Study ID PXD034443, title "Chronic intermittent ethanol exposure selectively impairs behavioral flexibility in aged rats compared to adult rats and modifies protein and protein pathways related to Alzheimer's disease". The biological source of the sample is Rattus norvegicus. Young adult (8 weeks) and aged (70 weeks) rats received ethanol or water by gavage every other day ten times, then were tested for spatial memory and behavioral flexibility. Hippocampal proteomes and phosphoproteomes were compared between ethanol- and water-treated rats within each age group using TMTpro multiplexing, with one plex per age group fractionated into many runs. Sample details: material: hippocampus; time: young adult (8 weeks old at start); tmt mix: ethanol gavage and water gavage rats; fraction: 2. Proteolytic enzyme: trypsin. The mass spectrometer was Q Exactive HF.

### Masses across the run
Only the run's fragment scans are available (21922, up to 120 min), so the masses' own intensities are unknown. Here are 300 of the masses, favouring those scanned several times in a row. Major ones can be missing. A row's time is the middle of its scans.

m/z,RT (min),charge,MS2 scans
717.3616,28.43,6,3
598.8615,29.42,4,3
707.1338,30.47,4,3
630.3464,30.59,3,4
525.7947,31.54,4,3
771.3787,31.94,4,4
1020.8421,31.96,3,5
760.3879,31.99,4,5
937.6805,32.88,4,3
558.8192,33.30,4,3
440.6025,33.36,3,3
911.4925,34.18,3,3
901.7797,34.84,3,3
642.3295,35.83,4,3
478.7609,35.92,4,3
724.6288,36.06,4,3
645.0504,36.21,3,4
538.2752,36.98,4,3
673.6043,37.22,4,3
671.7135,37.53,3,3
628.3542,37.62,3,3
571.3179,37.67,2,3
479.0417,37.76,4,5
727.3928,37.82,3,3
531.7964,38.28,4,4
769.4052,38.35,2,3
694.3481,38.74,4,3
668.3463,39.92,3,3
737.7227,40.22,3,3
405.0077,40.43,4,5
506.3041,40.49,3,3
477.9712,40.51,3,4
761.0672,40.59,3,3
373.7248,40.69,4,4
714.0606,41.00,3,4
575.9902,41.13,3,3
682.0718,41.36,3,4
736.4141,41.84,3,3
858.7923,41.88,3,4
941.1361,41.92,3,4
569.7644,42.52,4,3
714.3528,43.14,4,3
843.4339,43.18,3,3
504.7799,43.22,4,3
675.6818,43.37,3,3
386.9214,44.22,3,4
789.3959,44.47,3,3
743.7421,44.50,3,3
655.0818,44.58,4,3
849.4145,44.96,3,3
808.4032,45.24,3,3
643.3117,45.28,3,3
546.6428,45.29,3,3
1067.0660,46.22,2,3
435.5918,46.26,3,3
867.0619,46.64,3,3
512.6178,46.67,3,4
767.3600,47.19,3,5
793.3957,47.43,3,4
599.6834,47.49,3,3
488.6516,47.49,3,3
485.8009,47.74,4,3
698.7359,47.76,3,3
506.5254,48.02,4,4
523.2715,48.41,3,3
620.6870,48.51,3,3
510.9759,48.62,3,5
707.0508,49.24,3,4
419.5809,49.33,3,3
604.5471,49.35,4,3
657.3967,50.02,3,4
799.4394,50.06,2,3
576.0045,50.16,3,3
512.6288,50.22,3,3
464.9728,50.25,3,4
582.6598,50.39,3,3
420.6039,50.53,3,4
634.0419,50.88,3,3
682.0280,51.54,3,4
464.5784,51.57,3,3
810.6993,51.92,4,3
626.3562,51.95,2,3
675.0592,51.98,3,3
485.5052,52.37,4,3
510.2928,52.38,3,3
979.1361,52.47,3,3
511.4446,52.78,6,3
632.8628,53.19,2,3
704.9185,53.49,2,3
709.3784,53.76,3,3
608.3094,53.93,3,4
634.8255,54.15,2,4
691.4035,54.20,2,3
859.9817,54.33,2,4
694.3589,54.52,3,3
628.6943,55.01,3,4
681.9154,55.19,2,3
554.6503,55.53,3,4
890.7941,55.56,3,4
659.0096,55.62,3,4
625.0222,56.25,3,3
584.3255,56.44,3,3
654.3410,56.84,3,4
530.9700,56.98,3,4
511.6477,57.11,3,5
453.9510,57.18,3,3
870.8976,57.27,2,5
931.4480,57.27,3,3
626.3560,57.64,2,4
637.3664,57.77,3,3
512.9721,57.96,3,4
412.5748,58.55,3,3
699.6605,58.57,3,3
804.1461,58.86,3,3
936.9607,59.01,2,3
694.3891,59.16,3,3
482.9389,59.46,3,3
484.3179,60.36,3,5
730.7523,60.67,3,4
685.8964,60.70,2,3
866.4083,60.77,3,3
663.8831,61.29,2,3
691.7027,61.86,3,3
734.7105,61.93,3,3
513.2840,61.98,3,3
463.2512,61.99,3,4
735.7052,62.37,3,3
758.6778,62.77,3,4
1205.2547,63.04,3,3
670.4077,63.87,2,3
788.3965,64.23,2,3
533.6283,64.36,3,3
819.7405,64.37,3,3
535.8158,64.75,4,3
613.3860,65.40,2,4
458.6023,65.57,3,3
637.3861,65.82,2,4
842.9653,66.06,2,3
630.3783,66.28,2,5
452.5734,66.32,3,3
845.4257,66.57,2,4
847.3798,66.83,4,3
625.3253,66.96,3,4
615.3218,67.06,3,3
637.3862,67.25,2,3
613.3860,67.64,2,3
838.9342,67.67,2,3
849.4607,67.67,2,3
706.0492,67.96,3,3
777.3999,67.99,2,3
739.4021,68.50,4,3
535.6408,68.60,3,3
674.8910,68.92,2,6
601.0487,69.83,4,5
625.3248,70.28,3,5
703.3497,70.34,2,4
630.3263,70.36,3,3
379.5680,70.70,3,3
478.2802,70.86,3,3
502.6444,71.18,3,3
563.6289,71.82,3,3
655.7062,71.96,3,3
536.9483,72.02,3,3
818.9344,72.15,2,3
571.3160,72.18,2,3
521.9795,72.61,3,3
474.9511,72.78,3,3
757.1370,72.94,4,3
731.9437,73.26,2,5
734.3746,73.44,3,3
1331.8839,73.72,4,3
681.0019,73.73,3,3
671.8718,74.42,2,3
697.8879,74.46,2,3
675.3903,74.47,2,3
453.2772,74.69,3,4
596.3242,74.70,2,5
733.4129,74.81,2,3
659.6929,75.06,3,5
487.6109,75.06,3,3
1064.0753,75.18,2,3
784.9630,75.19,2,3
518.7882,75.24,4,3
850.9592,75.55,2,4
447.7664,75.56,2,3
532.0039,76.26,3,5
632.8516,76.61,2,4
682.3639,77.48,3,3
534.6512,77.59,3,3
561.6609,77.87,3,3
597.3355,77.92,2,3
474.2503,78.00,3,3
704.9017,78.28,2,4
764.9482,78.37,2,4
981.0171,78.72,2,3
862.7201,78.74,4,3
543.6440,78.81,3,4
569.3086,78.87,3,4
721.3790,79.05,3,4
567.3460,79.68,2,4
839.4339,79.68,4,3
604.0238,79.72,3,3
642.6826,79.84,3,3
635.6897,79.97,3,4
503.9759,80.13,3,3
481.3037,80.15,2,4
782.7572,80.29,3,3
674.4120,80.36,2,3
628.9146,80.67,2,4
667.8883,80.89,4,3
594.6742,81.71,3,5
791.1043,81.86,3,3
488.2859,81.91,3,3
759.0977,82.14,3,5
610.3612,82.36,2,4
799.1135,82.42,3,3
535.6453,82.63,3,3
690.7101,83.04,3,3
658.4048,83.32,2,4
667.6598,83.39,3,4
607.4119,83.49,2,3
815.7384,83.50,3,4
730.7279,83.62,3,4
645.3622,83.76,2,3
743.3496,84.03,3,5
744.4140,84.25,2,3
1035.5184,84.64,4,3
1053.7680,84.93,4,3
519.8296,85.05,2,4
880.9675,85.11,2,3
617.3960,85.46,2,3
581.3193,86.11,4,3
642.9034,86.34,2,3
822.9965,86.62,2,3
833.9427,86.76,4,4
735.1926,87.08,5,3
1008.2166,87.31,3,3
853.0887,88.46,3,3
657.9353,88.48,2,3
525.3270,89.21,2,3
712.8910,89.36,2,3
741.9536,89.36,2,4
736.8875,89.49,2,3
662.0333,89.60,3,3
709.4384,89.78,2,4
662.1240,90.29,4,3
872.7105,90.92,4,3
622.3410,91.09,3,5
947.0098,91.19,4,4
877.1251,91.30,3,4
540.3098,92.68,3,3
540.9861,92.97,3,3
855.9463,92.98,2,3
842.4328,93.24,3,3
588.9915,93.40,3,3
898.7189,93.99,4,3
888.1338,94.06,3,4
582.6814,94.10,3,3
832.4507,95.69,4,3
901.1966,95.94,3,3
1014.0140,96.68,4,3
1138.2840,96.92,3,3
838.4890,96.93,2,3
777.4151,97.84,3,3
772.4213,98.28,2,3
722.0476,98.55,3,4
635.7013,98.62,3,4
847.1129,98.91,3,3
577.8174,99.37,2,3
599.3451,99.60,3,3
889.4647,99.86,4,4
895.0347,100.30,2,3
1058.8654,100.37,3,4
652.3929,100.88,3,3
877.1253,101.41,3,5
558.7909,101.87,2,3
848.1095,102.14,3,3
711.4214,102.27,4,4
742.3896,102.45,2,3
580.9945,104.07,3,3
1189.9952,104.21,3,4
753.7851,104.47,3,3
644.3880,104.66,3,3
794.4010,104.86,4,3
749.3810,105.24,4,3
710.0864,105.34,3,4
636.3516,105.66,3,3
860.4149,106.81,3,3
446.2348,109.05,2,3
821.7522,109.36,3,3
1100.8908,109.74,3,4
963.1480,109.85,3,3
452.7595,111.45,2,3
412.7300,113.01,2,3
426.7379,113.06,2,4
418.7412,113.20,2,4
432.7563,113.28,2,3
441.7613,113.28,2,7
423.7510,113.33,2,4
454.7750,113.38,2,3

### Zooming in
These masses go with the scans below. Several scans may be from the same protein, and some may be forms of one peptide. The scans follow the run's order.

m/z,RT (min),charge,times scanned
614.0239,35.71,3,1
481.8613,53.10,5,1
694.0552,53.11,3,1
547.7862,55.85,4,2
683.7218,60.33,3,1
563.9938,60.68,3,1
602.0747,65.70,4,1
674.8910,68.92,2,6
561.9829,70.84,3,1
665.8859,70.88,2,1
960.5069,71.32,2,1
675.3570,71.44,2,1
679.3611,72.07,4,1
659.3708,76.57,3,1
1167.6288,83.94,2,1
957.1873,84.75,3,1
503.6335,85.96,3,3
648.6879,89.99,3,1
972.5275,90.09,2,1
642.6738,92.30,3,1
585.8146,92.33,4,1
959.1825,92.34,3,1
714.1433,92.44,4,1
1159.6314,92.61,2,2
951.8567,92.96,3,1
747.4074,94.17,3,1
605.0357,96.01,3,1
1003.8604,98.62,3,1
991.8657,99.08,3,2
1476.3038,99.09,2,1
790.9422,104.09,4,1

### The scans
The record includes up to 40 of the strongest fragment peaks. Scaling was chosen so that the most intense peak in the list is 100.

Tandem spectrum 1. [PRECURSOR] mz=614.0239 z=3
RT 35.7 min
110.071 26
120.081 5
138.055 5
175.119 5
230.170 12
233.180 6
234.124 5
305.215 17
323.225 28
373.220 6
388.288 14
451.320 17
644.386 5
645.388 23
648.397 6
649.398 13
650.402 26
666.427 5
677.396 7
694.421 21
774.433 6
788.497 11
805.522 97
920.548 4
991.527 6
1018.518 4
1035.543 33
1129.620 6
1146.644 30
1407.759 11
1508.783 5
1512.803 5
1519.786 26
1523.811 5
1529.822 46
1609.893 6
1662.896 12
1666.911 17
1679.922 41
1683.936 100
Fragment assignments:
y1 +K(+304.21)	451.32
y4 +PTR	805.52
y5 +D	920.55
y7 +PE	1146.64
b3 +NFK(+304.21)	694.42
b6 +PED	1035.54
y4-NH3	788.50
y7-NH3	1129.62
b3-NH3	677.40
b6-NH3	1018.52
a2	234.12
a3	666.43
internal K(+304.21)PED	774.43
immonium F	120.08
tag ion	305.22
Putative IDs: {"NFK(+304.21)PEDPTRK(+304.21)": "85%"}
Protein: Dynamin-3 (Dnm3, Q08877)

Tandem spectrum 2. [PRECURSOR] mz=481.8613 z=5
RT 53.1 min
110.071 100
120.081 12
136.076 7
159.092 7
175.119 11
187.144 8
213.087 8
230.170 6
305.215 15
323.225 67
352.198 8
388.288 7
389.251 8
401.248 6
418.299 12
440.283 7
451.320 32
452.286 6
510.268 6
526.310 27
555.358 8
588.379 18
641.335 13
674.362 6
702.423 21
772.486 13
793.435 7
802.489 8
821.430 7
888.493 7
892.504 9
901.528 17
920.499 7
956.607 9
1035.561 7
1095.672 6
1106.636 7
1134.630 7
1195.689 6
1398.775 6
Fragment assignments:
y1 +K(+304.21)	451.32
y2 +H	588.38
y4 +GG	702.42
y5^2+ +V	401.25
b5	888.49
b6 +F	1035.56
b7 +V	1134.63
a7	1106.64
immonium H	110.07
immonium F	120.08
tag ion	305.22
Putative IDs: {"(+304.21)-TIHMTFVPDEEVGGHK(+304.21)": "90%"}
Protein: Aminoacylase-1A (Acy1a, Q6AYS7)

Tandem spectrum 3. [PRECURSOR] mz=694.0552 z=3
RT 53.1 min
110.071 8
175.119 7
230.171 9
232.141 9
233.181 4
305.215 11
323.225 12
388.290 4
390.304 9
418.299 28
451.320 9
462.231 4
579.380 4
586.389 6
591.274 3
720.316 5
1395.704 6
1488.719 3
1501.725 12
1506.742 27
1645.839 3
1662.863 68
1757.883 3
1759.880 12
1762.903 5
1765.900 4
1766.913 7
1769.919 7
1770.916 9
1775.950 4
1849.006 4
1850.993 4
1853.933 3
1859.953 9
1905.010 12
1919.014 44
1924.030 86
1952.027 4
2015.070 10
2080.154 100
Fragment assignments:
y1 +R	175.12
y2 +G	232.14
y4 +TE	462.23
y5 +E	591.27
y6 +E	720.32
y9 +NK(+304.21)E	1395.70
y12 +PAV	1662.86
b1 +(+304.21)-L	418.30
b3 +PA	586.39
b11	1849.01
y12-NH3	1645.84
a1	390.30
precursor	2080.15
tag ion	305.22
Putative IDs: {"(+304.21)-LPAVNK(+304.21)EEETEGR": "99%"}
Protein: Germinal-center associated nuclear protein (Mcm3ap, A6JKD0)

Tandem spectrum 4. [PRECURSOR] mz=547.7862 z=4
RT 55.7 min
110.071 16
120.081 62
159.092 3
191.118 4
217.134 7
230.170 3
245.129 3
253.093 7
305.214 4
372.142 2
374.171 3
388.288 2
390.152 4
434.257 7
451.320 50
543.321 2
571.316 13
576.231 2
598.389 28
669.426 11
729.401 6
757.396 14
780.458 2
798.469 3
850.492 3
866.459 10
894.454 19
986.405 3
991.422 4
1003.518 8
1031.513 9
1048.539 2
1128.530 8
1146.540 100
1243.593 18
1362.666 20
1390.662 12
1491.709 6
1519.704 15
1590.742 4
Fragment assignments:
y1 +K(+304.21)	451.32
y2 +F	598.39
y3 +A	669.43
y4 +E	798.47
b1 +(+304.21)-E	434.26
b2 +H	571.32
b3 +W	757.40
b4 +H	894.45
b5 +H	1031.51
b6 +D	1146.54
b7 +P	1243.59
b8 +F	1390.66
b9 +E	1519.70
b10 +A	1590.74
y4-H2O	780.46
b6-H2O	1128.53
a2	543.32
a3	729.40
a4	866.46
a5	1003.52
a8	1362.67
a9	1491.71
internal PF-CO	217.13
internal PF	245.13
internal HD	253.09
internal PFE	374.17
internal HHD	390.15
internal WHHD	576.23
immonium H	110.07
immonium F	120.08
immonium W	159.09
tag ion	305.21
Putative IDs: {"(+304.21)-EHWHHDPFEAFK(+304.21)": "99%"}
Protein: Aminoacylase-1A (Acy1a, Q6AYS7)

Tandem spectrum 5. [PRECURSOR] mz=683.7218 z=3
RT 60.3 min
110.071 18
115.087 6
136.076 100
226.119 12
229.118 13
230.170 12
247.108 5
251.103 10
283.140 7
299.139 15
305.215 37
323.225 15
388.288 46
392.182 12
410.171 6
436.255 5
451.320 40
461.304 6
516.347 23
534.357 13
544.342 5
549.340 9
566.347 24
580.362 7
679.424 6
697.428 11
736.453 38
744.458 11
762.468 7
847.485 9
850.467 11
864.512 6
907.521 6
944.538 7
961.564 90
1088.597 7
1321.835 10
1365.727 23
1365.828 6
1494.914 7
Fragment assignments:
y1 +K(+304.21)	451.32
y2 +D	566.35
y4 +GL	736.45
y5 +Q	864.51
y6 +P	961.56
y8 +TK(+304.21)	1494.91
b2 +LD	229.12
b3 +Y	392.18
b6 +YTK(+304.21)	1088.60
y5-NH3	847.49
y6-NH3	944.54
internal PQ	226.12
internal PQG	283.14
internal TK(+304.21)-H2O	516.35
internal TK(+304.21)	534.36
immonium Y	136.08
tag ion	305.22
Putative IDs: {"LDYYTK(+304.21)PQGLDK(+304.21)": "99%"}
Protein: Ankyrin repeat and MYND domain-containing protein 2 (Ankmy2, A0A0G2K8N6)

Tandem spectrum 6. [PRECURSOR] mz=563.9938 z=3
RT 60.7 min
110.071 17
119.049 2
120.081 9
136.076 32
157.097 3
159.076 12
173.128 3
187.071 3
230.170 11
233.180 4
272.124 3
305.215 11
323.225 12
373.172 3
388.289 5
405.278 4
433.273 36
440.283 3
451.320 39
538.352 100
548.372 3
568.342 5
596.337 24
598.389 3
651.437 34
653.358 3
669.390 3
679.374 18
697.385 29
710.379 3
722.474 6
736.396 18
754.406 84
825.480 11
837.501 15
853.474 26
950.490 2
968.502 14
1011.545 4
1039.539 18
Fragment assignments:
y1 +K(+304.21)	451.32
y2 +S	538.35
y3 +I	651.44
y4 +A	722.47
y5 +N(+0.98)	837.50
b1 +(+304.21)-Q	433.27
b2 +Y	596.34
b3 +T	697.39
b4 +G	754.41
b5 +V	853.47
b6 +N(+0.98)	968.50
b7 +A	1039.54
b3-H2O	679.37
b4-H2O	736.40
b6-H2O	950.49
a1	405.28
a2	568.34
a3	669.39
a5	825.48
a7	1011.55
internal GV	157.10
internal TG	159.08
internal N(+0.98)A	187.07
internal GVN(+0.98)	272.12
internal TGVN(+0.98)	373.17
immonium Y	136.08
tag ion	305.22
Putative IDs: {"(+304.21)-QYTGVN(+0.98)AISK(+304.21)": "99%"}
Protein: Actin-related protein 3 (Actr3, Q4V7C7)

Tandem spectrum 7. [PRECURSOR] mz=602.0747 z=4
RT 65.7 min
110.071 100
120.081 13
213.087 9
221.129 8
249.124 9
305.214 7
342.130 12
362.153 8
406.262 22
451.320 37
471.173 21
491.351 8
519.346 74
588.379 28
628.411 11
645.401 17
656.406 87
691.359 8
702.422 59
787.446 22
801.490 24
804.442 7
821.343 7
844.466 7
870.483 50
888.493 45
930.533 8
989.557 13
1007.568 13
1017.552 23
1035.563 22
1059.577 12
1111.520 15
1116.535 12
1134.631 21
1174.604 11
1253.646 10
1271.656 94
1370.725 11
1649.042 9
The same neutral mass as scan 2, at another charge, but 13 min later. Recurring here: scan 2's b5, b6, b7, y1, y2 and y4.
Fragment assignments:
y1 +K(+304.21)	451.32
y2 +H	588.38
y3 +G	645.40
y4 +G	702.42
y5 +V	801.49
y6 +E	930.53
y7 +E	1059.58
y8 +D	1174.60
y9 +P	1271.66
y10 +V	1370.73
b1 +(+304.21)-T	406.26
b2 +I	519.35
b3 +H	656.41
b4 +M	787.45
b5 +T	888.49
b6 +F	1035.56
b7 +V	1134.63
y9-H2O	1253.65
b5-H2O	870.48
b6-H2O	1017.55
a2	491.35
a3	628.41
a6	1007.57
internal PD	213.09
internal TF-CO	221.13
internal TF	249.12
internal PDE	342.13
internal PDEE	471.17
immonium H	110.07
immonium F	120.08
tag ion	305.21
Putative IDs: {"(+304.21)-TIHMTFVPDEEVGGHK(+304.21)": "99%"}
Protein: Aminoacylase-1A (Acy1a, Q6AYS7)

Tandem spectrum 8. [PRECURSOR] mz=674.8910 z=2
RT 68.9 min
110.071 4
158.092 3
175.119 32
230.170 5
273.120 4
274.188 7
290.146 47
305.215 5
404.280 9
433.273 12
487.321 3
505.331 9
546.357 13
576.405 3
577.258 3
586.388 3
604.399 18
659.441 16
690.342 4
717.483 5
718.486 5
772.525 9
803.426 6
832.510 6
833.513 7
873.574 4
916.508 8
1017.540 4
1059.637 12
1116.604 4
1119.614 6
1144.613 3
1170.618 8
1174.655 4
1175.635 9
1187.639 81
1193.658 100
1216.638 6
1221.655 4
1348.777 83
Fragment assignments:
y1 +R	175.12
y2 +D	290.15
y5 +TAD	577.26
y6 +L	690.34
y7 +L	803.43
y8 +L	916.51
b1 +(+304.21)-Q	433.27
b2 +L	546.36
b3 +L	659.44
b4 +L	772.53
b5 +T	873.57
b7 +AD	1059.64
b8 +D	1174.66
y1-NH3	158.09
y2-NH3	273.12
precursor	1348.78
tag ion	305.22
Putative IDs: {"(+304.21)-QLLLTADDR": "99%"}
Protein: Fructose-bisphosphate aldolase A (Aldoa, P05065)

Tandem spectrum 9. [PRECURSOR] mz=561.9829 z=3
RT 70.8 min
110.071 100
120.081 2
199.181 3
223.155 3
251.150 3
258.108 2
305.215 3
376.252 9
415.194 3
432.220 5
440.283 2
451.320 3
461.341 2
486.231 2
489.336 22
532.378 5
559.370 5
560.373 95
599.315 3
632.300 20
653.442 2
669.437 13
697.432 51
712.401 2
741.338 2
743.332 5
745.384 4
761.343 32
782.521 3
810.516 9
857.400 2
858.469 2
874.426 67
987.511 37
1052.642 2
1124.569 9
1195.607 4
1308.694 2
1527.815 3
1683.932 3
Fragment assignments:
y3 +RQE	432.22
y5 +AE	632.30
y6 +E	761.34
y7 +L	874.43
y8 +L	987.51
y9 +H	1124.57
y10 +A	1195.61
y11 +L	1308.69
b1 +(+304.21)-A	376.25
b2 +L	489.34
b3 +A	560.37
b4 +H	697.43
b5 +L	810.52
b7 +LE	1052.64
y2-H2O	258.11
y3-NH3	415.19
y6-H2O	743.33
y7-NH3	857.40
a2	461.34
a3	532.38
a4	669.44
a5	782.52
precursor	1683.93
internal HL-CO	223.16
internal HL	251.15
internal EAER	486.23
immonium H	110.07
tag ion	305.22
Putative IDs: {"(+304.21)-ALAHLLEAERQE": "99%"}
Protein: ProSAAS (Pcsk1n, Q9QXU9)

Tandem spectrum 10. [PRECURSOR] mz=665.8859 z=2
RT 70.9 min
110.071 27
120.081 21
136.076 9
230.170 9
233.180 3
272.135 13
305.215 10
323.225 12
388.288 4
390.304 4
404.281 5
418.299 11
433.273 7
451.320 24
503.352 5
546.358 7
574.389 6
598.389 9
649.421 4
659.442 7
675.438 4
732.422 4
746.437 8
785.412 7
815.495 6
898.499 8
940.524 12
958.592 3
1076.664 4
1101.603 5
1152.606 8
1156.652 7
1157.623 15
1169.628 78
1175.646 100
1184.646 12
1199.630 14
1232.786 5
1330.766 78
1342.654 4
Fragment assignments:
y2 +D(-18.01)R	272.14
y7	785.41
y8 +L	898.50
b1 +(+304.21)-Q	433.27
b2 +L	546.36
b3 +L	659.44
b8	1156.65
precursor	1330.77
tag ion	305.22
Putative IDs: {"(+304.21)-QLLLTADD(-18.01)R": "35%"}
Protein: Fructose-bisphosphate aldolase A (Aldoa, P05065), if the peptide is right

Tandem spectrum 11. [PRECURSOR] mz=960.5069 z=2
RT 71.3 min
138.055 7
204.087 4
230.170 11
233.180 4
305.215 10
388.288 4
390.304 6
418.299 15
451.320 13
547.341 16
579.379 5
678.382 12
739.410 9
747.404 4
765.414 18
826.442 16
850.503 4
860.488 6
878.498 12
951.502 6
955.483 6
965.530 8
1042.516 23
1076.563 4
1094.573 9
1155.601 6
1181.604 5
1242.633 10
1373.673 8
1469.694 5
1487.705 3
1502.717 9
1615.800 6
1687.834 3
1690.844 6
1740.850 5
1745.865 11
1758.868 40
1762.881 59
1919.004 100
Fragment assignments:
y1 +K(+304.21)	451.32
y2 +Q	579.38
y3 +C(+57.02)	739.41
y4 +S	826.44
y5 +E	955.48
y6 +S	1042.52
y7 +I	1155.60
y8 +S	1242.63
y9 +M	1373.67
y10 +E	1502.72
b1 +(+304.21)-L	418.30
b2 +E	547.34
b3 +M	678.38
b4 +S	765.41
b5 +I	878.50
b6 +S	965.53
b7 +E	1094.57
b8 +S	1181.60
b10 +C(+57.02)Q	1469.69
b4-H2O	747.40
b5-H2O	860.49
b7-H2O	1076.56
a1	390.30
a5	850.50
precursor-H2O^2+	951.50
tag ion	305.22
Putative IDs: {"(+304.21)-LEMSISESC(+57.02)QK(+304.21)": "99%"}
Protein: Transmembrane protein 132B (Tmem132b, A0A0G2K3D9)

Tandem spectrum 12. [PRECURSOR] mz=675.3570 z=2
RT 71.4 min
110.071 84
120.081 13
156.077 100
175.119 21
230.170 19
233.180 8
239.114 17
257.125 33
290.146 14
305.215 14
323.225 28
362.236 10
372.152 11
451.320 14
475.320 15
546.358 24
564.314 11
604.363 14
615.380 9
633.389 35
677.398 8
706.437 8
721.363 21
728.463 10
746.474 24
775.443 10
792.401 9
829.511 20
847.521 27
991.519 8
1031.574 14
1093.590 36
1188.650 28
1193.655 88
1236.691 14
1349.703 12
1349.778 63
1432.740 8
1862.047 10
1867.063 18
Fragment assignments:
y1 +H	156.08
y2 +T	257.13
y3 +D	372.15
b1 +(+304.21)-G	362.24
b2 +I	475.32
b3 +A	546.36
b4 +S	633.39
b5 +L	746.47
b6 +T	847.52
b8 +MD	1093.59
y2-H2O	239.11
b4-H2O	615.38
b5-H2O	728.46
b6-H2O	829.51
precursor	1349.70
immonium H	110.07
tag ion	305.22
Putative IDs: {"(+304.21)-GIASLTMDTH": "99%"}
Protein: Isoform 2 of Leukocyte surface antigen CD47 (Cd47, P97829-2) (or a close relative)

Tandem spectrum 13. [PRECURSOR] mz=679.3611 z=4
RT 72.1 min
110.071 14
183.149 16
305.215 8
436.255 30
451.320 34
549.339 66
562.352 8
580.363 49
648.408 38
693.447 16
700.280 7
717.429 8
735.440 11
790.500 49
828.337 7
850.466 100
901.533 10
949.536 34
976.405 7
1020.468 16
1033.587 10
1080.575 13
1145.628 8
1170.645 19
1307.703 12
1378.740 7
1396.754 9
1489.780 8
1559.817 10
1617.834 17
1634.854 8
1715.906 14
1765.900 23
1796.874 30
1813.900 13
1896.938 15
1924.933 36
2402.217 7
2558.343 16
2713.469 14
Fragment assignments:
y1 +K(+304.21)	451.32
y2 +E	580.36
y3 +L	693.45
y4 +P	790.50
y6 +DQ	1033.59
y7 +H	1170.65
y8 +H	1307.70
y9 +A	1378.74
y11 +QQ	1634.85
y12 +M	1765.90
b1 +(+304.21)-M	436.26
b2 +I	549.34
b3 +V	648.41
b4 +S	735.44
b5 +D	850.47
b6 +V	949.54
b7 +M	1080.58
b13	1796.87
b14 +Q	1924.93
y2-H2O	562.35
y5-NH3	901.53
y10-NH3	1489.78
y11-NH3	1617.83
b4-H2O	717.43
a14	1896.94
immonium H	110.07
tag ion	305.22
Putative IDs: {"(+304.21)-MIVSDVMQQAHHDQPLEK(+304.21)": "99%"}
Protein: A-kinase anchor protein 10, mitochondrial (Akap10, A0A8I6ABZ8)

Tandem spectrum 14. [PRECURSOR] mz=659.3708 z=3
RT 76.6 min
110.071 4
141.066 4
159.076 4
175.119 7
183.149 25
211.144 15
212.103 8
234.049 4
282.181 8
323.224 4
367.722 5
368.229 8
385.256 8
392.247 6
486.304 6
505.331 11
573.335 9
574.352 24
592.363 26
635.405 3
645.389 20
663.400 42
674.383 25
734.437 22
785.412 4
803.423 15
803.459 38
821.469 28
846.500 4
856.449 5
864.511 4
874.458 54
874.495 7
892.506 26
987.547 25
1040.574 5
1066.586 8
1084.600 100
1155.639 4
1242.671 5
Fragment assignments:
y1 +R	175.12
y3 +PL	385.26
y4 +T	486.30
y5 +S	573.34
y6 +T	674.38
y7 +E	803.42
y8 +A	874.46
y9 +L	987.55
y10 +P	1084.60
y11 +A	1155.64
y12 +S	1242.67
b1 +(+304.21)-S	392.25
b2 +L	505.33
b3 +S	592.36
b4 +A	663.40
b5 +A	734.44
b6 +S	821.47
b7 +A	892.51
y3-NH3	368.23
y7-H2O	785.41
y8-H2O	856.45
y10-H2O	1066.59
b3-H2O	574.35
b4-H2O	645.39
b6-H2O	803.46
b7-H2O	874.50
a4	635.41
a7	864.51
internal SA-H2O	141.07
internal SA	159.08
internal PL-CO	183.15
internal PL	211.14
internal APL	282.18
Putative IDs: {"(+304.21)-SLSAASAPLAETSTPLR": "99%"}
Protein: ProSAAS (Pcsk1n, Q9QXU9)

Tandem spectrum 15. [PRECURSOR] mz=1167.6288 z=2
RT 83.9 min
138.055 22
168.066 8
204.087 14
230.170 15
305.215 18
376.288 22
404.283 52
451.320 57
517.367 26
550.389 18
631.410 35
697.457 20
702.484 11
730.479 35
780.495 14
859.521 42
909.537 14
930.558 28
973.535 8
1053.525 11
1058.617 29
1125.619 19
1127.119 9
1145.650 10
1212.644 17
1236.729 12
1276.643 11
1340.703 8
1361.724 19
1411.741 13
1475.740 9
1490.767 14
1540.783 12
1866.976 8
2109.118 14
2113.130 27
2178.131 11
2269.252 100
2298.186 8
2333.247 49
Fragment assignments:
y1 +K(+304.21)	451.32
y2 +V	550.39
y3 +F	697.46
y5 +EM(+15.99)	973.54
y8 +STD	1276.64
y10 +AQ	1475.74
b1 +(+304.21)-V	404.28
b2 +L	517.37
b3 +N	631.41
b4 +V	730.48
b5 +E	859.52
b6 +A	930.56
b7 +Q	1058.62
b8 +S	1145.65
b10 +TD	1361.72
b11 +E	1490.77
y4-CH4SO	780.50
y5-CH4SO	909.54
y7-CH4SO	1125.62
y8-CH4SO	1212.64
y9-CH4SO	1340.70
y10-CH4SO	1411.74
y11-CH4SO	1540.78
y14-CH4SO	1866.98
a1	376.29
a4	702.48
tag ion	305.22
Putative IDs: {"(+304.21)-VLNVEAQSTDEM(+15.99)FVK(+304.21)": "99%"}
Protein: Isoform 2 of Leukocyte surface antigen CD47 (Cd47, P97829-2) (or a close relative)

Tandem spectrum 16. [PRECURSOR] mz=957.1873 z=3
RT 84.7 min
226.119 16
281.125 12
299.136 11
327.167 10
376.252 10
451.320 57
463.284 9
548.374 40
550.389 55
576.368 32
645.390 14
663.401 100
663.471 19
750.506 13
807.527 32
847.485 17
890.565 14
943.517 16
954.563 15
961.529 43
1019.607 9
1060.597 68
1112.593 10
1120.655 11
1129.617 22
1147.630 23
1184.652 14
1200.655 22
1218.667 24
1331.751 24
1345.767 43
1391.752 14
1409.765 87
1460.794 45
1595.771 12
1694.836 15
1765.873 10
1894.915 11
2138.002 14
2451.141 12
Fragment assignments:
y1 +K(+304.21)	451.32
y2 +V	550.39
y3 +I	663.47
y4 +S	750.51
y5 +G	807.53
y6 +M(+15.99)	954.56
y8 +TE	1184.65
y10 +PQ	1409.77
b1 +(+304.21)-A	376.25
b2 +S	463.28
b3 +I	576.37
b4 +S	663.40
b6 +PS	847.49
b7 +N	961.53
b8 +V	1060.60
b9 +S	1147.63
b10 +A	1218.67
b11 +L	1331.75
b12 +E	1460.79
y6-CH4SO	890.57
y7-CH4SO	1019.61
y8-CH4SO	1120.66
y10-CH4SO	1345.77
y10-H2O	1391.75
b4-H2O	645.39
b7-H2O	943.52
b9-H2O	1129.62
b10-H2O	1200.66
a3	548.37
internal PQ	226.12
internal PSN-H2O	281.13
internal PSN	299.14
internal PQT	327.17
Putative IDs: {"(+304.21)-ASISPSNVSALEPQTEM(+15.99)GSIVK(+304.21)": "99%"}
Protein: Reticulon-4 (Rtn4, Q9JK11)

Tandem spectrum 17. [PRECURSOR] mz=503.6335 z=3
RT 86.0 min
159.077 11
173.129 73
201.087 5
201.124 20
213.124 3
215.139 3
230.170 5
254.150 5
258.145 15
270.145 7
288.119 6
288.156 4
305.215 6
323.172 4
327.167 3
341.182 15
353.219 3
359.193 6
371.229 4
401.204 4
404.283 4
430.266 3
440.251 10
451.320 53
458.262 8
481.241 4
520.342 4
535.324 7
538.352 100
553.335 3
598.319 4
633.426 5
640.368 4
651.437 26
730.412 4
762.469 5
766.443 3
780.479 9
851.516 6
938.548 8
Fragment assignments:
y1 +K(+304.21)	451.32
y2 +S	538.35
y3 +L	651.44
y4 +E	780.48
y5 +A	851.52
y6 +S	938.55
b2 +SL	201.12
b3 +S	288.16
b4 +A	359.19
b5 +V	458.26
y2-H2O	520.34
y3-H2O	633.43
y4-H2O	762.47
b3-H2O	270.15
b4-H2O	341.18
b5-H2O	440.25
b6-H2O	553.34
b7-H2O	640.37
a2	173.13
a5	430.27
internal SA	159.08
internal AE	201.09
internal SAV	258.15
internal SAE	288.12
internal LSAV	371.23
internal LSAE	401.20
tag ion	305.22
Putative IDs: {"SLSAVLSAELSK(+304.21)": "99%"}
Protein: Reticulon-4 (Rtn4, Q9JK11)

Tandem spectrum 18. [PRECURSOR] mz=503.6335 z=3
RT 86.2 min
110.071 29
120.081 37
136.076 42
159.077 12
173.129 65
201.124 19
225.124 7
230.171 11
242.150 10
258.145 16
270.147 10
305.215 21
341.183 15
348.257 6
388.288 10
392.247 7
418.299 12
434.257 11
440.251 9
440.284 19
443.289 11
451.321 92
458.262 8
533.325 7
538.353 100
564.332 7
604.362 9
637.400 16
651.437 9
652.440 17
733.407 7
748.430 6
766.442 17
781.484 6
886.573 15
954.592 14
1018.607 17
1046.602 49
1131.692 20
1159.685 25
Same precursor as scan 17 and at about the same time. Shared peaks include that scan's b2, b5, y1, y2 and y3.
Fragment assignments:
y1 +K(+304.21)	451.32
y2 +S	538.35
y3 +L	651.44
b2 +SL	201.12
b5 +SAV	458.26
b3-H2O	270.15
b4-H2O	341.18
b5-H2O	440.25
a2	173.13
internal SAV	258.15
tag ion	305.22
Putative IDs: {"SLSAVLSAELSK(+304.21)": "90%"}
Protein: Reticulon-4 (Rtn4, Q9JK11)

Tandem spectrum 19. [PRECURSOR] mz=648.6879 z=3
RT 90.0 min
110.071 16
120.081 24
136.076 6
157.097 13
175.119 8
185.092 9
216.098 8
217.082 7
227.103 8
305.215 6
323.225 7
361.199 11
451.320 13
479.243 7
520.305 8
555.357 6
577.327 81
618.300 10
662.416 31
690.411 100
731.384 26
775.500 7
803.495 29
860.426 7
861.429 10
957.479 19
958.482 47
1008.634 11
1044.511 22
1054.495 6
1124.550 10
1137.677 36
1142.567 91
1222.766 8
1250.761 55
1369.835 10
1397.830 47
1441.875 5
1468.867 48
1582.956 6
Fragment assignments:
y1 +R	175.12
y2 +W	361.20
y4 +QE	618.30
y5 +L	731.38
y6 +E	860.43
y7 +P	957.48
y7^2+	479.24
y8 +S	1044.51
b3 +(+304.21)-GSA	520.31
b4 +G	577.33
b5 +L	690.41
b6 +L	803.50
a5	662.42
a6	775.50
internal SAG	216.10
tag ion	305.22
Putative IDs: {"(+304.21)-GSAGLLPSPELQEWR": "99%"}
Protein: 55 kDa erythrocyte membrane protein (Mpp1, Q6F6B2)

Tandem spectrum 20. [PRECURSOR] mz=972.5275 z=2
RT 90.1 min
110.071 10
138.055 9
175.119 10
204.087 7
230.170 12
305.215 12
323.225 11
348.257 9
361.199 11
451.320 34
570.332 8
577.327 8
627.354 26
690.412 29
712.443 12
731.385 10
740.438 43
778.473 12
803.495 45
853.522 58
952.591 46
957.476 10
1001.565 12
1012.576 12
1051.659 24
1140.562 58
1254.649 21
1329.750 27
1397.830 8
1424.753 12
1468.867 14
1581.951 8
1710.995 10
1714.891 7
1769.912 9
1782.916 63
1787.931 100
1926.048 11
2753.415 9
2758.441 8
Same neutral mass as scan 19, at another charge and at about the same time. The peaks in common include scan 19's b4, b5, b6, y1, y2, y5 and y7.
Fragment assignments:
y1 +R	175.12
y2 +W	361.20
y5 +LQE	731.39
y7 +PE	957.48
y10 +LPS	1254.65
y12 +GL	1424.75
b4	577.33
b5 +L	690.41
b6 +L	803.50
tag ion	305.22
Putative IDs: {"(+304.21)-GSAGLLPSPELQEWR": "99%"}
Protein: 55 kDa erythrocyte membrane protein (Mpp1, Q6F6B2)

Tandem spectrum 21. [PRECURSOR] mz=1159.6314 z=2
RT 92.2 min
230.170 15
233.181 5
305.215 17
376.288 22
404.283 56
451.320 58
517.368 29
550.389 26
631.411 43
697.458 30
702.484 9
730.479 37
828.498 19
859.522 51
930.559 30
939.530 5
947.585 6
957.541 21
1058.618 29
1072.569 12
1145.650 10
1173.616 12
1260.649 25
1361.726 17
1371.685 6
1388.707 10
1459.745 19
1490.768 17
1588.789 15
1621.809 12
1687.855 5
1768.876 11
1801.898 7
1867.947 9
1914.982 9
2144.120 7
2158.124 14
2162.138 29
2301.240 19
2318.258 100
Relative to scan 15, this peptide measures about 15.99 Da lighter. The peaks in common include scan 15's b6, b7, b8, b10, b11, y1, y2 and y3. Moved by the same mass: scan 15's y5 to 957.54, y8 to 1260.65, y10 to 1459.75.
Fragment assignments:
y1 +K(+304.21)	451.32
y2 +V	550.39
y3 +F	697.46
y4 +M	828.50
y5 +E	957.54
y6 +D	1072.57
y7 +T	1173.62
y8 +S	1260.65
y9 +Q	1388.71
y10 +A	1459.75
y11 +E	1588.79
y12 +V	1687.86
y13 +N	1801.90
y14 +L	1914.98
b1 +(+304.21)-V	404.28
b2 +L	517.37
b3 +N	631.41
b4 +V	730.48
b5 +E	859.52
b6 +A	930.56
b7 +Q	1058.62
b8 +S	1145.65
b10 +TD	1361.73
b11 +E	1490.77
b12 +M	1621.81
b13 +F	1768.88
b14 +V	1867.95
y5-H2O	939.53
y9-NH3	1371.69
a1	376.29
a4	702.48
precursor	2318.26
tag ion	305.22
Putative IDs: {"(+304.21)-VLNVEAQSTDEMFVK(+304.21)": "99%"}
Protein: Isoform 2 of Leukocyte surface antigen CD47 (Cd47, P97829-2) (or a close relative)

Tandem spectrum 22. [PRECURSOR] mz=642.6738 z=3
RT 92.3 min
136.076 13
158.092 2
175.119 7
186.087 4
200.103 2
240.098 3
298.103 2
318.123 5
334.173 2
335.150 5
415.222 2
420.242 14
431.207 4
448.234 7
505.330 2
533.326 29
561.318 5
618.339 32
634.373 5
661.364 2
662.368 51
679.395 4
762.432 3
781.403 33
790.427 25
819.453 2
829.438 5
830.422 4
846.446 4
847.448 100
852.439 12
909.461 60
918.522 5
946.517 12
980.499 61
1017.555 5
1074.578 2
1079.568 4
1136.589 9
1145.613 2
Fragment assignments:
y1 +R	175.12
y2 +C(+57.02)	335.15
y3 +L	448.23
y4 +L	561.32
y5 +G	618.34
y6 +Y	781.40
y7 +A	852.44
y8 +G	909.46
y9 +A	980.50
y10 +V	1079.57
y11 +G	1136.59
b1 +(+304.21)-D	420.24
b2 +L	533.33
b3 +E	662.37
b4 +Q	790.43
b5 +G	847.45
b6 +V	946.52
b7 +A	1017.56
b8 +G	1074.58
b9 +A	1145.61
y1-NH3	158.09
y2-NH3	318.12
y3-NH3	431.21
b5-H2O	829.44
b5-NH3	830.42
a2	505.33
a3	634.37
a4	762.43
a5	819.45
a6	918.52
internal QG	186.09
internal AGA	200.10
internal YGL	334.17
immonium Y	136.08
Putative IDs: {"(+304.21)-DLEQGVAGAYGLLC(+57.02)R": "99%"}
Protein: Glyoxylate reductase/hydroxypyruvate reductase (Grhpr, A0A8J8XIM5)

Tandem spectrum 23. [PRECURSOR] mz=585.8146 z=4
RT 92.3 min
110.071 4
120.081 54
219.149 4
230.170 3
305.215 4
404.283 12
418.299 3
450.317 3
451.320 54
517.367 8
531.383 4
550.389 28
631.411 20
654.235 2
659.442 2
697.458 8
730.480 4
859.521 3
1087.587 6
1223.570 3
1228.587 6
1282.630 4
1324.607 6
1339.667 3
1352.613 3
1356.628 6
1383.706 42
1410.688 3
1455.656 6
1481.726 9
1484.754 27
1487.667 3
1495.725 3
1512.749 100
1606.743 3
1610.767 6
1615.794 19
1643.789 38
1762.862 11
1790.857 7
Compared with scan 21, this peptide measures about 21.98 Da heavier. Recurring here: that scan's b1, b2, b3, b4, b5, y1, y2 and y3. Shifted by that mass: that scan's b10 to 1383.71, b11 to 1512.75, b12 to 1643.79, b13 to 1790.86, y8 to 1282.63.
Fragment assignments:
y1 +K(+304.21)	451.32
y2 +V	550.39
y3 +F	697.46
y8	1282.63
y9 +Q	1410.69
y10 +A	1481.73
y11 +E	1610.77
b1 +(+304.21)-V	404.28
b2 +L	517.37
b3 +N	631.41
b4 +V	730.48
b5 +E	859.52
b10	1383.71
b11 +E	1512.75
b12 +M	1643.79
b13 +F	1790.86
b11-NH3	1495.73
a11	1484.75
a12	1615.79
a13	1762.86
immonium F	120.08
tag ion	305.22
Putative IDs: {"(+304.21)-VLNVEAQSTDEMFVK(+304.21), carrying a sodium ion in place of a proton (+21.982 Da) at an undetermined site": "90%"}
Protein: Isoform 2 of Leukocyte surface antigen CD47 (Cd47, P97829-2) (or a close relative)

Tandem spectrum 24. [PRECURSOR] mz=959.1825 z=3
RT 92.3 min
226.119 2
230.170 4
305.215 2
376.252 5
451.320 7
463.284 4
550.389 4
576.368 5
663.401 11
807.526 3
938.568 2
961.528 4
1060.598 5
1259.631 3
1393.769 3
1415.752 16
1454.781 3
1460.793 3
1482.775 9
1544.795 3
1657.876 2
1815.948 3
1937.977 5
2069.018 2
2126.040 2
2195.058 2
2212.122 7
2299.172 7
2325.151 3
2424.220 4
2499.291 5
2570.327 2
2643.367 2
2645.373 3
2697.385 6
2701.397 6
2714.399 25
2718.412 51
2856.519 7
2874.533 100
Compared with scan 16, this peptide measures about 5.99 Da heavier. Recurring here: that scan's b2, b3, b4, b7, b8, y1, y2 and y5.
Fragment assignments:
y1 +K(+304.21)	451.32
y2 +V	550.39
y5 +GSI	807.53
y6 +M	938.57
y10	1393.77
y11 +E(+21.98)	1544.80
y12 +L	1657.88
y14 +SA	1815.95
b1 +(+304.21)-A	376.25
b2 +S	463.28
b3 +I	576.37
b4 +S	663.40
b7 +PSN	961.53
b8 +V	1060.60
b12	1482.78
b16	1937.98
b17 +M	2069.02
b18 +G	2126.04
b19-H2O	2195.06
a12	1454.78
tag ion	305.22
Putative IDs: {"(+304.21)-ASISPSNVSALEPQTEMGSIVK(+304.21) with a sodium ion in place of a proton (+21.982 Da) (unlocalised)": "90%"}
Protein: Reticulon-4 (Rtn4, Q9JK11)

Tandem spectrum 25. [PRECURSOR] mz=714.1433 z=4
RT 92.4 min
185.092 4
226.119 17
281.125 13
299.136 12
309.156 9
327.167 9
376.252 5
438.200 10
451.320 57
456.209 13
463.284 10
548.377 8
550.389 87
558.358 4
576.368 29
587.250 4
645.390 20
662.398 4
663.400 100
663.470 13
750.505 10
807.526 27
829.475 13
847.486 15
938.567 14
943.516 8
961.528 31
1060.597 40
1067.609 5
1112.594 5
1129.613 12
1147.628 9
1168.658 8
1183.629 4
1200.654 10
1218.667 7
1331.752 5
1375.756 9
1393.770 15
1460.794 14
Against scan 16, this peptide measures about 16.00 Da lighter. Shared peaks include scan 16's b10, b11, b12, y1, y2, y3, y4 and y5. Shifted by that mass: that scan's y6 to 938.57, y8 to 1168.66, y10 to 1393.77.
Fragment assignments:
y1 +K(+304.21)	451.32
y2 +V	550.39
y3 +I	663.47
y4 +S	750.51
y5 +G	807.53
y6 +M	938.57
y7 +E	1067.61
y8 +T	1168.66
y10 +PQ	1393.77
b1 +(+304.21)-A	376.25
b2 +S	463.28
b3 +I	576.37
b4 +S	663.40
b6 +PS	847.49
b7 +N	961.53
b8 +V	1060.60
b9 +S	1147.63
b10 +A	1218.67
b11 +L	1331.75
b12 +E	1460.79
y10-H2O	1375.76
b3-H2O	558.36
b4-H2O	645.39
b6-H2O	829.48
b7-H2O	943.52
b9-H2O	1129.61
b10-H2O	1200.65
a3	548.38
internal SP	185.09
internal PQ	226.12
internal PSN-H2O	281.13
internal PSN	299.14
internal PQT-H2O	309.16
internal PQT	327.17
internal EPQT	456.21
internal PQTEM	587.25
Putative IDs: {"(+304.21)-ASISPSNVSALEPQTEMGSIVK(+304.21)": "99%"}
Protein: Reticulon-4 (Rtn4, Q9JK11)

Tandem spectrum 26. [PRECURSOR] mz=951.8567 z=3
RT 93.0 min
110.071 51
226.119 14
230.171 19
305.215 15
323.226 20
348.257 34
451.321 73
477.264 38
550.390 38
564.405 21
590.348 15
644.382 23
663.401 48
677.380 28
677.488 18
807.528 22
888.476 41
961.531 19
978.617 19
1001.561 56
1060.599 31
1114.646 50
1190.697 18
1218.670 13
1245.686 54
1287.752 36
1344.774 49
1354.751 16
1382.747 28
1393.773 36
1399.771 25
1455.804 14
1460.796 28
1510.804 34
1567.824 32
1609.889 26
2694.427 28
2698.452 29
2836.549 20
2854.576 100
Same neutral mass as scan 25, in a different charge state. Shared peaks include scan 25's b7, b8, b10, b12, y1, y2, y5 and y10.
Fragment assignments:
y1 +K(+304.21)	451.32
y2 +V	550.39
y5 +GSI	807.53
y10	1393.77
b4	663.40
b7 +PSN	961.53
b8 +V	1060.60
b10 +SA	1218.67
b12 +LE	1460.80
y14-H2O^2+	888.48
a1	348.26
tag ion	305.22
Putative IDs: {"(+304.21)-ASISPSNVSALEPQTEMGSIVK(+304.21)": "90%"}
Protein: Reticulon-4 (Rtn4, Q9JK11)

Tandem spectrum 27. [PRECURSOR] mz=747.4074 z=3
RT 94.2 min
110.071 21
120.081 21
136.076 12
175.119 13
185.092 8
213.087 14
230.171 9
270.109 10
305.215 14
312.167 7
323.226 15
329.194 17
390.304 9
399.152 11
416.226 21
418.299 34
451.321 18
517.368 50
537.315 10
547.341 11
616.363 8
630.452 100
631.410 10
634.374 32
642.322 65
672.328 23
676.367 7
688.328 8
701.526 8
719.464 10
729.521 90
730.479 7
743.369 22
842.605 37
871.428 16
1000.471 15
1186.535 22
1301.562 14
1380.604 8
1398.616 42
Fragment assignments:
y1 +R	175.12
y3 +PG	329.19
y4 +S	416.23
y6 +PE	642.32
y7 +T	743.37
y8 +Q	871.43
y9 +E	1000.47
y11 +GE	1186.54
y12 +D	1301.56
y13 +P	1398.62
b1 +(+304.21)-L	418.30
b2 +V	517.37
b3 +L	630.45
b4 +V	729.52
b5 +L	842.61
y3-NH3	312.17
y13-H2O	1380.60
a1	390.30
a4	701.53
internal SP	185.09
internal PD	213.09
internal PDG	270.11
internal PDGE	399.15
tag ion	305.22
Putative IDs: {"(+304.21)-LVLVLPDGEEQTPESPGR": "99%"}
Protein: Germinal-center associated nuclear protein (Mcm3ap, A6JKD0)

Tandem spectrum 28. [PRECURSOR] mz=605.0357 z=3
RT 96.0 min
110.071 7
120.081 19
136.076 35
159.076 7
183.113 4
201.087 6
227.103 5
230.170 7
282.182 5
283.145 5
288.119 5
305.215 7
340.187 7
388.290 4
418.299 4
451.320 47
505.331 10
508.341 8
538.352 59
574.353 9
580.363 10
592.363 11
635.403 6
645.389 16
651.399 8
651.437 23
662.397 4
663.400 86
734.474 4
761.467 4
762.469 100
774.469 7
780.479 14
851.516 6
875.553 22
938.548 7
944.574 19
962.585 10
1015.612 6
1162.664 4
Compared with scan 17, the neutral mass is about 304.21 Da heavier. Recurring here: scan 17's y1, y2, y3, y4, y5 and y6. Shifted by that mass: that scan's b2 to 505.33, b3 to 592.36, b4 to 663.40, b5 to 762.47.
Fragment assignments:
y1 +K(+304.21)	451.32
y2 +S	538.35
y3 +L	651.44
y4 +E	780.48
y5 +A	851.52
y6 +S	938.55
b2 +(+304.21)-SL	505.33
b3 +S	592.36
b4 +A	663.40
b5 +V	762.47
b6 +L	875.55
b7 +S	962.59
b9 +AE	1162.66
b3-H2O	574.35
b4-H2O	645.39
b7-H2O	944.57
b8-H2O	1015.61
a4	635.40
a5	734.47
internal SA	159.08
internal AE	201.09
internal SAE	288.12
tag ion	305.22
Putative IDs: {"(+304.21)-SLSAVLSAELSK(+304.21)": "99%"}
Protein: Reticulon-4 (Rtn4, Q9JK11)

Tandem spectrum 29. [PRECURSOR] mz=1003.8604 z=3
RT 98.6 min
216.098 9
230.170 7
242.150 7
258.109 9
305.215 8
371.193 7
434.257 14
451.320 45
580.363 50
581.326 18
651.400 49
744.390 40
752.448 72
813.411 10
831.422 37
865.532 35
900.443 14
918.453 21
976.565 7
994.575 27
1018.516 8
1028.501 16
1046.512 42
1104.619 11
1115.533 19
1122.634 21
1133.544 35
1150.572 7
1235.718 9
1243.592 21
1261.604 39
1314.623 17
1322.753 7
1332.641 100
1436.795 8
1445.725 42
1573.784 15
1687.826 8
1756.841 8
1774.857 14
Fragment assignments:
y1 +K(+304.21)	451.32
y2 +E	580.36
y3 +A	651.40
y4 +T	752.45
y5 +L	865.53
y6 +E	994.58
y7 +Q	1122.63
y8 +L	1235.72
y9 +S	1322.75
y10 +N	1436.80
b1 +(+304.21)-E	434.26
b2 +F	581.33
b3 +Y	744.39
b4 +S	831.42
b5 +S	918.45
b6 +Q	1046.51
b7 +S	1133.54
b8 +Q	1261.60
b9 +A	1332.64
b10 +L	1445.73
b11 +Q	1573.78
b12 +N	1687.83
b13 +S	1774.86
y6-H2O	976.57
y7-H2O	1104.62
b4-H2O	813.41
b5-H2O	900.44
b6-H2O	1028.50
b7-H2O	1115.53
b8-H2O	1243.59
b9-H2O	1314.62
b13-H2O	1756.84
a6	1018.52
internal SQ	216.10
internal LQ	242.15
internal QE	258.11
internal LQE	371.19
tag ion	305.22
Putative IDs: {"(+304.21)-EFYSSQSQALQNSLQELTAEK(+304.21)": "99%"}
Protein: Pleckstrin homology domain-containing family D member 1 (Plekhd1, B1WBU8)

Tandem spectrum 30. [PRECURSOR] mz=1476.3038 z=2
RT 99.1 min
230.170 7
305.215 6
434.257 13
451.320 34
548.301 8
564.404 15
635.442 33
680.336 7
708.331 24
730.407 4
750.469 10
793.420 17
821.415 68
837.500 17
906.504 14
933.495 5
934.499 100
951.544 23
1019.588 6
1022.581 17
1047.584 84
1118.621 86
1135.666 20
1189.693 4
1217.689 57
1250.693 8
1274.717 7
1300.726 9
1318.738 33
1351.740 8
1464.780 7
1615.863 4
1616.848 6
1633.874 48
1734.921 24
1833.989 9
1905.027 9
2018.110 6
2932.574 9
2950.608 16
Fragment assignments:
y1 +K(+304.21)	451.32
y2 +L	564.40
y3 +A	635.44
y4 +D	750.47
y5 +S	837.50
y6 +N	951.54
y7 +A	1022.58
y8 +L	1135.67
y9 +D	1250.69
y10 +T	1351.74
y13 +PAN	1633.87
y14 +T	1734.92
y15 +V	1833.99
y16 +A	1905.03
y17 +L	2018.11
b1 +(+304.21)-E	434.26
b2 +N	548.30
b3 +C(+57.02)	708.33
b4 +L	821.42
b5 +I	934.50
b6 +L	1047.58
b7 +A	1118.62
b8 +V	1217.69
b9 +T	1318.74
y13-H2O	1615.86
y13-NH3	1616.85
b9-H2O	1300.73
a3	680.34
a4	793.42
a5	906.50
a6	1019.59
a8	1189.69
tag ion	305.22
Putative IDs: {"(+304.21)-ENC(+57.02)LILAVTPANTDLANSDALK(+304.21)": "99%"}
Protein: Dynamin-3 (Dnm3, Q08877)

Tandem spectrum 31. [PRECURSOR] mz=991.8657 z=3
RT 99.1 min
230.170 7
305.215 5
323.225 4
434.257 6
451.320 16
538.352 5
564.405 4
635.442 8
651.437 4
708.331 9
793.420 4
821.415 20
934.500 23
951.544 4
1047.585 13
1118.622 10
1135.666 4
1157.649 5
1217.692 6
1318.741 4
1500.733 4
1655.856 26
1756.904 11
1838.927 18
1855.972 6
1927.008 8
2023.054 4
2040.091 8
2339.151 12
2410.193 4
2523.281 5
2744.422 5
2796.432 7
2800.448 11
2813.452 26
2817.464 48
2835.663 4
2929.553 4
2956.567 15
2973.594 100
Compared with scan 30, this peptide measures about 21.98 Da heavier. Shared peaks include that scan's b7, b8, b9, y1, y2, y3, y6 and y8. Shifted by that mass: that scan's y13 to 1655.86, y14 to 1756.90, y15 to 1855.97, y16 to 1927.01, y17 to 2040.09.
Fragment assignments:
y1 +K(+304.21)	451.32
y2 +L	564.41
y3 +A	635.44
y6 +NSD	951.54
y8 +LA	1135.67
y13	1655.86
y14 +T	1756.90
y15 +V	1855.97
y16 +A	1927.01
y17 +L	2040.09
b1 +(+304.21)-E	434.26
b3 +NC(+57.02)	708.33
b4 +L	821.42
b5 +I	934.50
b6 +L	1047.59
b7 +A	1118.62
b8 +V	1217.69
b9 +T	1318.74
b14	1838.93
b16 +LA	2023.05
b19 +NSD	2339.15
b20 +A	2410.19
b21 +L	2523.28
a4	793.42
precursor	2973.59
tag ion	305.22
Putative IDs: {"(+304.21)-ENC(+57.02)LILAVTPANTDLANSDALK(+304.21) plus a sodium ion in place of a proton (+21.982 Da), site not determined": "90%"}
Protein: Dynamin-3 (Dnm3, Q08877)

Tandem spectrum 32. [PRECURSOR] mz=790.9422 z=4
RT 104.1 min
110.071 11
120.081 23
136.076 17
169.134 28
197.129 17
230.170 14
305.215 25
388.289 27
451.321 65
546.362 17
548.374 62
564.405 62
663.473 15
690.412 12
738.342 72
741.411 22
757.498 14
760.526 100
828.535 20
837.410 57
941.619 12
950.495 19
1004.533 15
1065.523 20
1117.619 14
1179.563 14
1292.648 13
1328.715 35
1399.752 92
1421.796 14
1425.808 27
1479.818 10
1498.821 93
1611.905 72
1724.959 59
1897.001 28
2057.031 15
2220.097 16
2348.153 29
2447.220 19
Fragment assignments:
y1 +K(+304.21)	451.32
y2 +P	548.37
b6	1004.53
b7 +L	1117.62
b9 +PN	1328.72
b10 +A	1399.75
b11 +V	1498.82
b12 +L	1611.91
immonium F	120.08
tag ion	305.22
Putative IDs: {"(+304.21)-RLEEGDLPNAVLLFEAAVQQDPK(+304.21)": "90%"}
Protein: Peroxisomal targeting signal 1 receptor (Pex5, Q2M2R8)

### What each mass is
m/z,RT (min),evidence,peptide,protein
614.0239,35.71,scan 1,NFK(+304.21)PEDPTRK(+304.21),Dnm3
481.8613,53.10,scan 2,(+304.21)-TIHMTFVPDEEVGGHK(+304.21),Acy1a
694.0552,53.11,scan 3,(+304.21)-LPAVNK(+304.21)EEETEGR,Mcm3ap
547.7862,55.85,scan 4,(+304.21)-EHWHHDPFEAFK(+304.21),Acy1a
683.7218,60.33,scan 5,LDYYTK(+304.21)PQGLDK(+304.21),Ankmy2
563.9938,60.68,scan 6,(+304.21)-QYTGVN(+0.98)AISK(+304.21),Actr3
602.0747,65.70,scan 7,(+304.21)-TIHMTFVPDEEVGGHK(+304.21),Acy1a
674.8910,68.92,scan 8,(+304.21)-QLLLTADDR,Aldoa
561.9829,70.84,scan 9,(+304.21)-ALAHLLEAERQE,Pcsk1n
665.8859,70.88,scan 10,(+304.21)-QLLLTADD(-18.01)R (only a guess),"Aldoa, if the peptide is right"
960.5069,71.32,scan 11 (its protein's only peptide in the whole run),(+304.21)-LEMSISESC(+57.02)QK(+304.21),Tmem132b (rests on one peptide)
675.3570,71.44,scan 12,(+304.21)-GIASLTMDTH,Cd47 (or a close relative)
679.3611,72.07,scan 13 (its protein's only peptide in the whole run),(+304.21)-MIVSDVMQQAHHDQPLEK(+304.21),Akap10 (rests on one peptide)
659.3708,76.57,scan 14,(+304.21)-SLSAASAPLAETSTPLR,Pcsk1n
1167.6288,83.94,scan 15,(+304.21)-VLNVEAQSTDEM(+15.99)FVK(+304.21),Cd47 (or a close relative)
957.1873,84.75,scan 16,(+304.21)-ASISPSNVSALEPQTEM(+15.99)GSIVK(+304.21),Rtn4
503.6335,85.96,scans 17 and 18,SLSAVLSAELSK(+304.21),Rtn4
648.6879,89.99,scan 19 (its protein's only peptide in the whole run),(+304.21)-GSAGLLPSPELQEWR,Mpp1 (rests on one peptide)
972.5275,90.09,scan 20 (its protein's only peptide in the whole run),(+304.21)-GSAGLLPSPELQEWR,Mpp1 (rests on one peptide)
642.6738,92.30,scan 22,(+304.21)-DLEQGVAGAYGLLC(+57.02)R,Grhpr
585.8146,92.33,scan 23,"(+304.21)-VLNVEAQSTDEMFVK(+304.21) plus a sodium ion in place of a proton (+21.982 Da), site not determined",Cd47 (or a close relative)
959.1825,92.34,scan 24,"(+304.21)-ASISPSNVSALEPQTEMGSIVK(+304.21) and a sodium ion in place of a proton (+21.982 Da), position not fixed by the fragments",Rtn4
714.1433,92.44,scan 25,(+304.21)-ASISPSNVSALEPQTEMGSIVK(+304.21),Rtn4
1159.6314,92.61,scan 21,(+304.21)-VLNVEAQSTDEMFVK(+304.21),Cd47 (or a close relative)
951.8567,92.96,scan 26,(+304.21)-ASISPSNVSALEPQTEMGSIVK(+304.21),Rtn4
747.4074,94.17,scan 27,(+304.21)-LVLVLPDGEEQTPESPGR,Mcm3ap
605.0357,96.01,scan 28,(+304.21)-SLSAVLSAELSK(+304.21),Rtn4
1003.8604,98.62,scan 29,(+304.21)-EFYSSQSQALQNSLQELTAEK(+304.21),Plekhd1
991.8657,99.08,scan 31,(+304.21)-ENC(+57.02)LILAVTPANTDLANSDALK(+304.21) with a sodium ion in place of a proton (+21.982 Da) (unlocalised),Dnm3
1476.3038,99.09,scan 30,(+304.21)-ENC(+57.02)LILAVTPANTDLANSDALK(+304.21),Dnm3
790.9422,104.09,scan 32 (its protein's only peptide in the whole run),(+304.21)-RLEEGDLPNAVLLFEAAVQQDPK(+304.21),Pex5 (rests on one peptide)

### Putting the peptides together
- Scans 1, 30 and 31: 2 peptides of Dynamin-3 (Dnm3, Q08877). These scans cover residues 167-188 and 316-325 of its 869 residues.
- Scans 2, 4 and 7: 2 peptides of Aminoacylase-1A (Acy1a, Q6AYS7). These scans cover residues 89-100 and 138-153 of its 408 residues.
- Scans 3 and 27: 2 peptides of Germinal-center associated nuclear protein (Mcm3ap, A6JKD0). These scans cover residues 388-400 and 1359-1376 of its 1975 residues.
- Scans 9 and 14: 2 peptides of ProSAAS (Pcsk1n, Q9QXU9). These scans cover residues 42-58 and 78-89 of its 260 residues.
- Scans 12, 15, 21 and 23: 2 peptides of Isoform 2 of Leukocyte surface antigen CD47 (Cd47, P97829-2). These scans cover residues 40-54 and 91-100 of its 318 residues. Each could also come from a close relative.
- Scans 16, 17, 18, 24, 25, 26 and 28: 2 peptides of Reticulon-4 (Rtn4, Q9JK11). These scans cover residues 919-940 and 962-973 of its 1163 residues.